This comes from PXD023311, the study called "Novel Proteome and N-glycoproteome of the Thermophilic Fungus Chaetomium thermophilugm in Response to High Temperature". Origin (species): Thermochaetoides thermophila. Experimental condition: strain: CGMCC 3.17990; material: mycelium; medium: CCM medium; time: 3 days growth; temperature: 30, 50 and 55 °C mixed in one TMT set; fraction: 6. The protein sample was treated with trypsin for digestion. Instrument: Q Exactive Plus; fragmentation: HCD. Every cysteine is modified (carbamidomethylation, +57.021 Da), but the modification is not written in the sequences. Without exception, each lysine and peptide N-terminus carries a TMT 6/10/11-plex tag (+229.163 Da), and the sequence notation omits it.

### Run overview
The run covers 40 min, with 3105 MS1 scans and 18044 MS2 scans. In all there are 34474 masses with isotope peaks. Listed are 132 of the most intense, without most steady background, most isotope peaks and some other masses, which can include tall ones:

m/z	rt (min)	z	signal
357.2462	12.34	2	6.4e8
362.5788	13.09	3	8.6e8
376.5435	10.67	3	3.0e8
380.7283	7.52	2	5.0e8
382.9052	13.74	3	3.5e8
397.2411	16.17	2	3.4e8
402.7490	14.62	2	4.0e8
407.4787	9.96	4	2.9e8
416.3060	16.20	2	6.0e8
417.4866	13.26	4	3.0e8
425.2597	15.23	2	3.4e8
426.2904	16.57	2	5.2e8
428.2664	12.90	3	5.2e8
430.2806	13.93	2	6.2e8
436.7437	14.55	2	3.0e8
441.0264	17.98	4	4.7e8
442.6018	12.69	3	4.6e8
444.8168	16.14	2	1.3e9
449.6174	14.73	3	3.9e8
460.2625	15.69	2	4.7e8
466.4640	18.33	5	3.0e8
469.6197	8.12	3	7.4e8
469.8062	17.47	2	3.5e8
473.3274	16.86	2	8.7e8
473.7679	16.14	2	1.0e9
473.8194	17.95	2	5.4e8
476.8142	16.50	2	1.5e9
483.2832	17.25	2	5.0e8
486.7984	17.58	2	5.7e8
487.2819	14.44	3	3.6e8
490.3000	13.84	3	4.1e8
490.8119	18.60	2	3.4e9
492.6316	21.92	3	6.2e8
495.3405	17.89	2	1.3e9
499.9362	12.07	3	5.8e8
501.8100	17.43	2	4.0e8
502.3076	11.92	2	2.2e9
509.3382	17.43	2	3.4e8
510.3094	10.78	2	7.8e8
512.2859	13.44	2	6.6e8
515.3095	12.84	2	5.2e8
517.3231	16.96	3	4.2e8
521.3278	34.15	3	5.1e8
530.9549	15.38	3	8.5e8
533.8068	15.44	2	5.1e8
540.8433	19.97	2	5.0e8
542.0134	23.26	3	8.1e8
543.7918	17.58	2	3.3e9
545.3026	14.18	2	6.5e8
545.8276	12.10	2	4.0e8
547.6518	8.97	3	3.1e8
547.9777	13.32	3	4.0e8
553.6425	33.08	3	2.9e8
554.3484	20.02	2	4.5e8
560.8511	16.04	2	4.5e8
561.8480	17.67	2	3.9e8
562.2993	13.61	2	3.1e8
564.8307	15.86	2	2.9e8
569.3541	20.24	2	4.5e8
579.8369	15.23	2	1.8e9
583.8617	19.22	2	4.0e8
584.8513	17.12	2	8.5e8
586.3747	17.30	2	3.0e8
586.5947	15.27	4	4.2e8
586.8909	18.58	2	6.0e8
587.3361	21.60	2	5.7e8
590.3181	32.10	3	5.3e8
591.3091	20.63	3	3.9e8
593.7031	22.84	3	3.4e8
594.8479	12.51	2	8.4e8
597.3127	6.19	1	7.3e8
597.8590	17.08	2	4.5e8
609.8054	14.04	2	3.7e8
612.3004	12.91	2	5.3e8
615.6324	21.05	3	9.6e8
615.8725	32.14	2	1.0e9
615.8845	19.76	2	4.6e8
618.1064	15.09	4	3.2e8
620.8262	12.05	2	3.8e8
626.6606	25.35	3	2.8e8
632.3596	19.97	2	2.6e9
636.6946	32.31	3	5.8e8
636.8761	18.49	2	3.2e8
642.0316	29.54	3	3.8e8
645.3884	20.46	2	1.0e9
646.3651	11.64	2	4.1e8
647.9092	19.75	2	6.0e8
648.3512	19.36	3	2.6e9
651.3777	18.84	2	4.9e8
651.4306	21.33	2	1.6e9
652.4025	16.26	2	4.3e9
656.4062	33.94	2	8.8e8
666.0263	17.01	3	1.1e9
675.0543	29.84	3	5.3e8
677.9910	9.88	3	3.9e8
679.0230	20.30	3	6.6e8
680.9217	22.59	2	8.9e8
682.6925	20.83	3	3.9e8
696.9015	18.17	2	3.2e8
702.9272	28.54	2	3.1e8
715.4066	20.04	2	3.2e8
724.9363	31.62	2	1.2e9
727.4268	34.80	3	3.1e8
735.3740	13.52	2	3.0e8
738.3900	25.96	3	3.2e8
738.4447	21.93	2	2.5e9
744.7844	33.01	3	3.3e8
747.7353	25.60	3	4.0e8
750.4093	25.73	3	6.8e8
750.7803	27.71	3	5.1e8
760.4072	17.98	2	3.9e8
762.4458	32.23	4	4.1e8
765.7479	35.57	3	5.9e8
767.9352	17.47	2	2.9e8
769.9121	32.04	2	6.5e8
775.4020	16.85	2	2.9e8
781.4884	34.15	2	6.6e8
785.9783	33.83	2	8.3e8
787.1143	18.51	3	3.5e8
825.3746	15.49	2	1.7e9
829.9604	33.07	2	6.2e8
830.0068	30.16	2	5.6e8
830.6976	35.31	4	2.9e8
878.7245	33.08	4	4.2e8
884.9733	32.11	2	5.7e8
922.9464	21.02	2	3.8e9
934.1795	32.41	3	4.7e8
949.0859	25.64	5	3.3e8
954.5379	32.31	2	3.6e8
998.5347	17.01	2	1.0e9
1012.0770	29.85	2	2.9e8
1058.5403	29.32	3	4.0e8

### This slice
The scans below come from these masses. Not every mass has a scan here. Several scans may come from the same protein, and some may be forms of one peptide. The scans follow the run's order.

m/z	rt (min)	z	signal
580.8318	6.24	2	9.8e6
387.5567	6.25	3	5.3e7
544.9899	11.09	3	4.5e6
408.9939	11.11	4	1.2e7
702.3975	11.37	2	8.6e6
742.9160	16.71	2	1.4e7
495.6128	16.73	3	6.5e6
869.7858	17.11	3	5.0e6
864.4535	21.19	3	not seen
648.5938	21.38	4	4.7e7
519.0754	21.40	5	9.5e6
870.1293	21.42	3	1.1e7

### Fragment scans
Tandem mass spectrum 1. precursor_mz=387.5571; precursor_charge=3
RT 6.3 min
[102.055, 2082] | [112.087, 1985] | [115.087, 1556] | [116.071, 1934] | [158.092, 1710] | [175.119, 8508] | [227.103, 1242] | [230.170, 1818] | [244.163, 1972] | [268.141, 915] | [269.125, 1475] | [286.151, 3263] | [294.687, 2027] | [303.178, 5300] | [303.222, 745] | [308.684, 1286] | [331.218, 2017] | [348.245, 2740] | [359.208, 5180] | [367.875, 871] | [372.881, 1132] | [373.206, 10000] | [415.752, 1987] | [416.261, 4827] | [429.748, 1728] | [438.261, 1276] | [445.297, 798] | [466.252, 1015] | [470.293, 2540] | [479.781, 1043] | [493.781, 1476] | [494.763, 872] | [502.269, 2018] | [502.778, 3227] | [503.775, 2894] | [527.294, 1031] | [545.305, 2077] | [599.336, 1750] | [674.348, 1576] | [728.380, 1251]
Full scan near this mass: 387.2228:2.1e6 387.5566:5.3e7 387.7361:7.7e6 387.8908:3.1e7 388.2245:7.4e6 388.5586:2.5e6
Candidate: TREEIQR
ID confidence: 0.99
Protein: Pyruvate dehydrogenase E1 component subunit alpha, mitochondrial (CTHT_0069820, G0SHF3, Chaetomium thermophilum)
Interpreted peaks:
ion	m/z
y1+	175.119
y2+	303.178
y3+	416.261
y4+	545.305
y5+	674.348
b1+	331.218
b2++	244.163
b3++	308.684
b4++	373.206
b5++	429.748
b6++	493.781
y1-NH3+	158.092
y2-NH3+	286.151
y4-H2O+	527.294
b2-NH3+	470.293
b3-NH3+	599.336
b4-NH3+	728.380
a1+	303.222
immonium E	102.055
immonium R-NH3	112.087
intact tag	230.170

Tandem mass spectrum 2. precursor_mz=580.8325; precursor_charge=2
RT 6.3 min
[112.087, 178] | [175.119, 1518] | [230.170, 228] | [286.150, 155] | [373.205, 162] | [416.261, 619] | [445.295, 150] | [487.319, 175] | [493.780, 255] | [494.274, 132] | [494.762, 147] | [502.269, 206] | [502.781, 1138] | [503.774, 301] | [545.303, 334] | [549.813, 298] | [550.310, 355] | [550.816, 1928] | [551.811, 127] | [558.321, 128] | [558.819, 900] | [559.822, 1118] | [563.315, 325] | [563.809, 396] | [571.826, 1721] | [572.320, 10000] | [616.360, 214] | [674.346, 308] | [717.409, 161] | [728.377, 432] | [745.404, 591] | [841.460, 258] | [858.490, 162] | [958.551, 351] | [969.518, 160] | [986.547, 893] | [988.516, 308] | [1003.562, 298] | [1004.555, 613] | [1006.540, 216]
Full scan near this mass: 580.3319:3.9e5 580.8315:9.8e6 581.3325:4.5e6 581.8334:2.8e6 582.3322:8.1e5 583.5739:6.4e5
The same neutral mass as scan 1, at another charge and at about the same time. The peaks in common include scan 1's b4++, b6++, y1+, y3+, y4+ and y5+.
Candidate: TREEIQR
ID confidence: 0.98
Protein: Pyruvate dehydrogenase E1 component subunit alpha, mitochondrial (CTHT_0069820, G0SHF3, Chaetomium thermophilum)
Interpreted peaks:
ion	m/z
y1+	175.119
y3+	416.261
y4+	545.303
y5+	674.346
b2+	487.319
b3+	616.360
b4+	745.404
b4++	373.205
b5+	858.490
b6+	986.547
b6++	493.780
y2-NH3+	286.150
b4-NH3+	728.377
b5-NH3+	841.460
b6-NH3+	969.518
a4+	717.409
a6+	958.551
p-H2O++	571.826
p-NH3++	572.320
immonium R-NH3	112.087
intact tag	230.170

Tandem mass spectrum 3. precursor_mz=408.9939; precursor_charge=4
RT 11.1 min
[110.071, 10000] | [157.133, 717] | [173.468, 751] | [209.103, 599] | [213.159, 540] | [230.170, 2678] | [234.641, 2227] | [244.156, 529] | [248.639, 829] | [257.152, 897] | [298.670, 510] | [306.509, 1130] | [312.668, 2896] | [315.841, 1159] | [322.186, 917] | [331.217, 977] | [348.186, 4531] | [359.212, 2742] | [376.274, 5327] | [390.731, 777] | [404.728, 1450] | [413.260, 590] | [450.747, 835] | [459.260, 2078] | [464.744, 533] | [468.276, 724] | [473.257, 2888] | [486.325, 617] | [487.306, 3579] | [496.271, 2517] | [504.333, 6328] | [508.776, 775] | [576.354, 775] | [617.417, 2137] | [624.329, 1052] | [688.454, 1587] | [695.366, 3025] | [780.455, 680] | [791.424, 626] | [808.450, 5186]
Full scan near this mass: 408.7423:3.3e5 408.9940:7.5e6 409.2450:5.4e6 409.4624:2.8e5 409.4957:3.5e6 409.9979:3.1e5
Candidate: EHQALHALQK
ID confidence: 0.99
Protein: Nucleoporin NUP170 (NUP170, G0S7B6, Chaetomium thermophilum)
Interpreted peaks:
ion	m/z
y1+	376.274
y2+	504.333
y3+	617.417
y4+	688.454
y5++	413.260
b1+	359.212
b2+	496.271
b2++	248.639
b3+	624.329
b3++	312.668
b4+	695.366
b4++	348.186
b5+	808.450
b5++	404.728
b6++	473.257
b6+++	315.841
b7++	508.776
y2-H2O+	486.325
y2-NH3+	487.306
y2-NH3++	244.156
b5-NH3+	791.424
b6-NH3++	464.744
a1+	331.217
a2+	468.276
a5+	780.455
HA internal	209.103
ALH internal	322.186
immonium H	110.071
intact tag	230.170

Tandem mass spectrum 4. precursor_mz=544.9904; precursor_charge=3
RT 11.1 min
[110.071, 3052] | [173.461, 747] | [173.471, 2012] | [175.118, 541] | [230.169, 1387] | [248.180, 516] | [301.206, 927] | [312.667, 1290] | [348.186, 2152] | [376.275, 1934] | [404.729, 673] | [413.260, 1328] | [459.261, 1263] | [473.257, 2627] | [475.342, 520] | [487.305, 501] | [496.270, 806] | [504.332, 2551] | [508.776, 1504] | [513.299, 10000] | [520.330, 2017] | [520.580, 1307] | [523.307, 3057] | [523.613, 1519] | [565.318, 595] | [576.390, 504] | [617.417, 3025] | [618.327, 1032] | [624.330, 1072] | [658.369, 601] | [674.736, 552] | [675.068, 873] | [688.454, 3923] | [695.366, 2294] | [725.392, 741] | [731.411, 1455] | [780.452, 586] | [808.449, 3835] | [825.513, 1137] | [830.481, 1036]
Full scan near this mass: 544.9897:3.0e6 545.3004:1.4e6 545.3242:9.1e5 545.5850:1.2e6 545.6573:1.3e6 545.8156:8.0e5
The same neutral mass as scan 3, at another charge and at about the same time. Recurring here: that scan's b5++, b6++, b7++, y1+, y2+, y3+, y4+ and y5++.
Candidate: EHQALHALQK
ID confidence: 0.99
Protein: Nucleoporin NUP170 (NUP170, G0S7B6, Chaetomium thermophilum)
Interpreted peaks:
ion	m/z
y1+	376.275
y2+	504.332
y3+	617.417
y4+	688.454
y5+	825.513
y5++	413.260
b2+	496.270
b3+	624.330
b3++	312.667
b4+	695.366
b4++	348.186
b5+	808.449
b5++	404.729
b6++	473.257
b7++	508.776
b8++	565.318
y2-NH3+	487.305
a5+	780.452
immonium H	110.071
intact tag	230.169

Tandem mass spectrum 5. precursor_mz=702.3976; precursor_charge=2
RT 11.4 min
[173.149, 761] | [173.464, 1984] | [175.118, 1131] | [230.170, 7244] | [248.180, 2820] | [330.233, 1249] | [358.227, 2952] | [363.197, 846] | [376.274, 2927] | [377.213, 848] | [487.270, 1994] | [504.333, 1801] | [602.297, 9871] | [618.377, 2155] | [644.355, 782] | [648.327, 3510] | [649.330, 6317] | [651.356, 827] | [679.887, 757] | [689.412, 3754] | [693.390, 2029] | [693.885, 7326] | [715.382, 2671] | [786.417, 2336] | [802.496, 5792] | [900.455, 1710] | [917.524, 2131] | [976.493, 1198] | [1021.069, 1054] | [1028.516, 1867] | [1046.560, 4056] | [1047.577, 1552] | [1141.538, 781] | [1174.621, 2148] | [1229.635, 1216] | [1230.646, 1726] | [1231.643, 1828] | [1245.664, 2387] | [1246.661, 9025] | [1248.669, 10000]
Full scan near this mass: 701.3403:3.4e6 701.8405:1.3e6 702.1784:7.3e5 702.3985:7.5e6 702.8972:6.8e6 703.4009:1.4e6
Candidate: QEDIANQK
ID confidence: 0.99
Protein: Nucleoporin NUP170 (NUP170, G0S7B6, Chaetomium thermophilum)
Interpreted peaks:
ion	m/z
y1+	376.274
y2+	504.333
y3+	618.377
y4+	689.412
y5+	802.496
y6+	917.524
y7+	1046.560
b1+	358.227
b2+	487.270
b3+	602.297
b4+	715.382
b5+	786.417
b6+	900.455
b7+	1028.516
a1+	330.233
p-H2O++	693.390
p-NH3++	693.885
intact tag	230.170

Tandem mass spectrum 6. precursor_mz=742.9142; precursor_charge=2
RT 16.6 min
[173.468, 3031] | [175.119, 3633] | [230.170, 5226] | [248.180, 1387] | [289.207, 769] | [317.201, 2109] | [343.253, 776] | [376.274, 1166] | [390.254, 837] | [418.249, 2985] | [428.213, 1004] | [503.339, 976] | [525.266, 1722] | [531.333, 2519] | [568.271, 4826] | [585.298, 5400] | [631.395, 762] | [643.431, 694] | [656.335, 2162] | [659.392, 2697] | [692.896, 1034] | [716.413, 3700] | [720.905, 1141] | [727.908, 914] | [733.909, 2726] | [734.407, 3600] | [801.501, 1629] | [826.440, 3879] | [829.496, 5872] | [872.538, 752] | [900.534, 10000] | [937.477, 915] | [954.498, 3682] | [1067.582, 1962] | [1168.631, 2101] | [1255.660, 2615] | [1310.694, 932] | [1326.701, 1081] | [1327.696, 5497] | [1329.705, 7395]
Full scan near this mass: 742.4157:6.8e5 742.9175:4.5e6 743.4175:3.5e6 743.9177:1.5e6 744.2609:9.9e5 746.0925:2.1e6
Candidate: STIQGLAPPSER
ID confidence: 0.99
Protein: Nucleoporin NUP170 (NUP170, G0S7B6, Chaetomium thermophilum)
Interpreted peaks:
ion	m/z
y1+	175.119
y5+	585.298
y6+	656.335
y8+	826.440
y9+	954.498
y10+	1067.582
y11+	1168.631
b1+	317.201
b2+	418.249
b3+	531.333
b4+	659.392
b5+	716.413
b6+	829.496
b7+	900.534
y5-NH3+	568.271
y9-NH3+	937.477
a1+	289.207
a2+	390.254
a3+	503.339
a4+	631.395
a6+	801.501
a7+	872.538
p-H2O++	733.909
p-NH3++	734.407
intact tag	230.170

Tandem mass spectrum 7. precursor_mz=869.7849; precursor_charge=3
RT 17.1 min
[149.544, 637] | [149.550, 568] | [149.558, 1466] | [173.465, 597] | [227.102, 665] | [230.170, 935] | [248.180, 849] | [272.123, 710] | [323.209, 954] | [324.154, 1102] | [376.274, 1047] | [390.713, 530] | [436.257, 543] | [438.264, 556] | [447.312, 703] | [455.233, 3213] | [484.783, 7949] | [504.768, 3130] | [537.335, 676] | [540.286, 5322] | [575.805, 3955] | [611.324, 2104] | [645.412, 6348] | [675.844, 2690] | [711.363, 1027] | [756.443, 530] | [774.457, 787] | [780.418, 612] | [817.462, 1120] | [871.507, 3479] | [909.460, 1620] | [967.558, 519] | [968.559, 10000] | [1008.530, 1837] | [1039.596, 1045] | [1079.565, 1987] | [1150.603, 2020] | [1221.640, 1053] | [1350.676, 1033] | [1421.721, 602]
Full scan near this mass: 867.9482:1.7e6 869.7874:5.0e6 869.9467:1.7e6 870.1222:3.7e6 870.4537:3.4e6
Candidate: AHVNEEVAAAEAM(ox)APPEPTAK
ID confidence: 0.99
Protein: Pyruvate dehydrogenase E1 component subunit alpha, mitochondrial (CTHT_0069820, G0SHF3, Chaetomium thermophilum)
Interpreted peaks:
ion	m/z
y1+	376.274
y2+	447.312
y4+	645.412
y4++	323.209
y5+	774.457
y6+	871.507
y6++	436.257
y7+	968.559
y7++	484.783
y8+	1039.596
b2+	438.264
b3+	537.335
b5+	780.418
b5++	390.713
b6+	909.460
b6++	455.233
b7+	1008.530
b7++	504.768
b8+	1079.565
b8++	540.286
b9+	1150.603
b9++	575.805
b10+	1221.640
b10++	611.324
b11+	1350.676
b11++	675.844
b12+	1421.721
b12++	711.363
y5-H2O+	756.443
PE internal	227.102
AAE internal	272.123
PPE internal	324.154
intact tag	230.170

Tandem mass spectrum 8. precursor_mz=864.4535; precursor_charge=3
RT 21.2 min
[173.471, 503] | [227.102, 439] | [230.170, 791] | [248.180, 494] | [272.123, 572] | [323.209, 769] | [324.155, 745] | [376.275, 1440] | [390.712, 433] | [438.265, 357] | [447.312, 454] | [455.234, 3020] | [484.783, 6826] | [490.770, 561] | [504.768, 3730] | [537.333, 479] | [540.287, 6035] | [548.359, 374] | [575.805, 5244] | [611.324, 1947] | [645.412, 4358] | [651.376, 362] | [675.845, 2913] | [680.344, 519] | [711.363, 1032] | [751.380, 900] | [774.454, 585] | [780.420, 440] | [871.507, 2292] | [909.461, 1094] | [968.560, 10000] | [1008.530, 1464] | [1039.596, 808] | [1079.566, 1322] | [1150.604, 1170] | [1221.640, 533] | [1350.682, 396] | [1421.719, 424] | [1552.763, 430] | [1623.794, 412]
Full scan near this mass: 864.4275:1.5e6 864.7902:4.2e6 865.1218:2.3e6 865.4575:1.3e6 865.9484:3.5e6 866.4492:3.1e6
Relative to scan 7, the neutral mass is about 15.99 Da lighter. The peaks in common include that scan's y2+, y4+, y4++, y5+, y6+, y7+, y7++ and y8+.
Candidate: AHVNEEVAAAEAMAPPEPTAK
ID confidence: 0.99
Protein: Pyruvate dehydrogenase E1 component subunit alpha, mitochondrial (CTHT_0069820, G0SHF3, Chaetomium thermophilum)
Interpreted peaks:
ion	m/z
y1+	376.275
y2+	447.312
y3+	548.359
y4+	645.412
y4++	323.209
y5+	774.454
y6+	871.507
y7+	968.560
y7++	484.783
y8+	1039.596
b2+	438.265
b3+	537.333
b4+	651.376
b5+	780.420
b5++	390.712
b6+	909.461
b6++	455.234
b7+	1008.530
b7++	504.768
b8+	1079.566
b8++	540.287
b9+	1150.604
b9++	575.805
b10+	1221.640
b10++	611.324
b11+	1350.682
b11++	675.845
b12+	1421.719
b12++	711.363
b13+	1552.763
b14+	1623.794
PE internal	227.102
AAE internal	272.123
PPE internal	324.155
intact tag	230.170

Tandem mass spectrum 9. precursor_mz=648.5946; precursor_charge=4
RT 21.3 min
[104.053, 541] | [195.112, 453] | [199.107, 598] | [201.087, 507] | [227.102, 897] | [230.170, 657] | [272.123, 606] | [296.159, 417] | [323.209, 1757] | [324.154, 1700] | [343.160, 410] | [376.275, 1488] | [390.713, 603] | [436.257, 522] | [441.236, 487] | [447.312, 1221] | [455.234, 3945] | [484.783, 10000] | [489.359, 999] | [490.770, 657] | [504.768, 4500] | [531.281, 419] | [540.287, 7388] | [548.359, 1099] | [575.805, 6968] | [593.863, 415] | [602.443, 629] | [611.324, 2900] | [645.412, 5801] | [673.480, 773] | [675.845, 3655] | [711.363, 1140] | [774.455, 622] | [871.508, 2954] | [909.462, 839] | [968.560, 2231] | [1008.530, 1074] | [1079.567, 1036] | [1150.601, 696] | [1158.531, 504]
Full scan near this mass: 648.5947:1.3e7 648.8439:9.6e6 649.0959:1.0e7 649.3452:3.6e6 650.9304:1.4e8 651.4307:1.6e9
The same neutral mass as scan 8, at another charge and at about the same time. The peaks in common include scan 8's y2+, y3+, y4+, y4++, y5+, y6+, y7+ and y7++.
Candidate: AHVNEEVAAAEAMAPPEPTAK
ID confidence: 0.99
Protein: Pyruvate dehydrogenase E1 component subunit alpha, mitochondrial (CTHT_0069820, G0SHF3, Chaetomium thermophilum)
Interpreted peaks:
ion	m/z
y1+	376.275
y2+	447.312
y3+	548.359
y4+	645.412
y4++	323.209
y5+	774.455
y6+	871.508
y6++	436.257
y7+	968.560
y7++	484.783
b5++	390.713
b6+	909.462
b6++	455.234
b7+	1008.530
b7++	504.768
b8+	1079.567
b8++	540.287
b9+	1150.601
b9++	575.805
b10++	611.324
b11++	675.845
b12++	711.363
b8-H2O++	531.281
PP internal	195.112
PT internal	199.107
AE internal	201.087
PE internal	227.102
AAE internal	272.123
PPE internal	324.154
VNE internal	343.160
immonium M	104.053
intact tag	230.170

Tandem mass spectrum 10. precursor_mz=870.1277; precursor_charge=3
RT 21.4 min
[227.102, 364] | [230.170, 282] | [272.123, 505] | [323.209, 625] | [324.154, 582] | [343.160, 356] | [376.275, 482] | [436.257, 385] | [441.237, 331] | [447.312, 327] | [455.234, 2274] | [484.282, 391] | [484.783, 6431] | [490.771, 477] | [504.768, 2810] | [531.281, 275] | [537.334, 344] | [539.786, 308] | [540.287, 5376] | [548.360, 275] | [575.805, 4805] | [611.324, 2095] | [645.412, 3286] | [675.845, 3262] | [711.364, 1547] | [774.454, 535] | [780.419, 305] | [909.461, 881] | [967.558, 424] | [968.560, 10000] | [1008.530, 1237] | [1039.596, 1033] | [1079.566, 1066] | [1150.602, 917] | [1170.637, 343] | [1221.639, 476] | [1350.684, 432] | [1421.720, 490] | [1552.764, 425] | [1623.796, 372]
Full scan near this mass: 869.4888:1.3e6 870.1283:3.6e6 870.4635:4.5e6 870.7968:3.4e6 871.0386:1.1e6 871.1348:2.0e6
Candidate: AHVNEEVAAAEAM(ox)APPEPTAK via the M+1 peak
ID confidence: 0.90
Protein: Pyruvate dehydrogenase E1 component subunit alpha, mitochondrial (CTHT_0069820, G0SHF3, Chaetomium thermophilum)
Interpreted peaks:
ion	m/z
y1+	376.275
y2+	447.312
y3+	548.360
y4+	645.412
y4++	323.209
y5+	774.454
y6++	436.257
y7+	968.560
y7++	484.783
y8+	1039.596
b3+	537.334
b5+	780.419
b6+	909.461
b6++	455.234
b7+	1008.530
b7++	504.768
b8+	1079.566
b8++	540.287
b9+	1150.602
b9++	575.805
b10+	1221.639
b10++	611.324
b11+	1350.684
b11++	675.845
b12+	1421.720
b12++	711.364
b8-H2O++	531.281
PE internal	227.102
AAE internal	272.123
PPE internal	324.154
VNE internal	343.160
intact tag	230.170

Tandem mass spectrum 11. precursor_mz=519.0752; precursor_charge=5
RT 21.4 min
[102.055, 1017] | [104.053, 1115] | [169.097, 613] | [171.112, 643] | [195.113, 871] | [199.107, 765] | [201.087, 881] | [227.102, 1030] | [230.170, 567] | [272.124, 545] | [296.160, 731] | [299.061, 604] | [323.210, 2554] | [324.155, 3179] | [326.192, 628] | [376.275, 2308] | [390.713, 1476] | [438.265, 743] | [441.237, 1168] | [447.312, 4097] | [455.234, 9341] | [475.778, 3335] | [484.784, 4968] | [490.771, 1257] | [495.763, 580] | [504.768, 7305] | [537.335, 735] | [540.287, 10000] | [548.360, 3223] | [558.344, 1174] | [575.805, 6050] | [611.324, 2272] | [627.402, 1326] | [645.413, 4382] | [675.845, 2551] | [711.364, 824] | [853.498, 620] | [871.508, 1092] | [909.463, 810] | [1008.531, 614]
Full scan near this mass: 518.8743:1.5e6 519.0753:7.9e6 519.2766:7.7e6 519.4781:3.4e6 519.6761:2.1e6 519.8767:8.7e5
The same neutral mass as scan 8, at another charge and at about the same time. Shared peaks include that scan's b12++, y1+, y2+, y3+, y4+, y4++, y6+ and y7++.
Candidate: AHVNEEVAAAEAMAPPEPTAK
ID confidence: 0.99
Protein: Pyruvate dehydrogenase E1 component subunit alpha, mitochondrial (CTHT_0069820, G0SHF3, Chaetomium thermophilum)
Interpreted peaks:
ion	m/z
y1+	376.275
y2+	447.312
y3+	548.360
y4+	645.413
y4++	323.210
y6+	871.508
y7++	484.784
b2+	438.265
b3+	537.335
b4++	326.192
b5++	390.713
b6+	909.463
b6++	455.234
b7+	1008.531
b7++	504.768
b8++	540.287
b9++	575.805
b10++	611.324
b11++	675.845
b12++	711.364
y4-H2O+	627.402
y6-H2O+	853.498
y7-H2O++	475.778
b7-H2O++	495.763
AP internal	169.097
VA internal	171.112
PP internal	195.113
PT internal	199.107
AE internal	201.087
PE internal	227.102
AAE internal	272.124
PPE internal	324.155
immonium E	102.055
immonium M	104.053
intact tag	230.170

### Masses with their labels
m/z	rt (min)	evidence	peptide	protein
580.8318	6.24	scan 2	TREEIQR	CTHT_0069820
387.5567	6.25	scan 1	TREEIQR	CTHT_0069820
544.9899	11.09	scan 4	EHQALHALQK	NUP170
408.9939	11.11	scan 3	EHQALHALQK	NUP170
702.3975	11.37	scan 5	QEDIANQK	NUP170
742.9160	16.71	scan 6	STIQGLAPPSER	NUP170
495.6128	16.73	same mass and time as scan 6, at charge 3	STIQGLAPPSER	NUP170
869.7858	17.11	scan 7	AHVNEEVAAAEAM(ox)APPEPTAK	CTHT_0069820
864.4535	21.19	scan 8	AHVNEEVAAAEAMAPPEPTAK	CTHT_0069820
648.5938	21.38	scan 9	AHVNEEVAAAEAMAPPEPTAK	CTHT_0069820
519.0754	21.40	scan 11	AHVNEEVAAAEAMAPPEPTAK	CTHT_0069820
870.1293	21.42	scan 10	AHVNEEVAAAEAM(ox)APPEPTAK via the M+1 peak	CTHT_0069820

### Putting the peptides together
- Scans 1, 2, 7, 8, 9, 10 and 11: 2 peptides of Pyruvate dehydrogenase E1 component subunit alpha, mitochondrial (CTHT_0069820, G0SHF3, Chaetomium thermophilum). These scans cover residues 322-328 and 363-383 of its 411 residues.
- Scans 3, 4, 5 and 6: 3 peptides of Nucleoporin NUP170 (NUP170, G0S7B6, Chaetomium thermophilum). These scans cover residues 729-740 and 745-762 of its 1416 residues.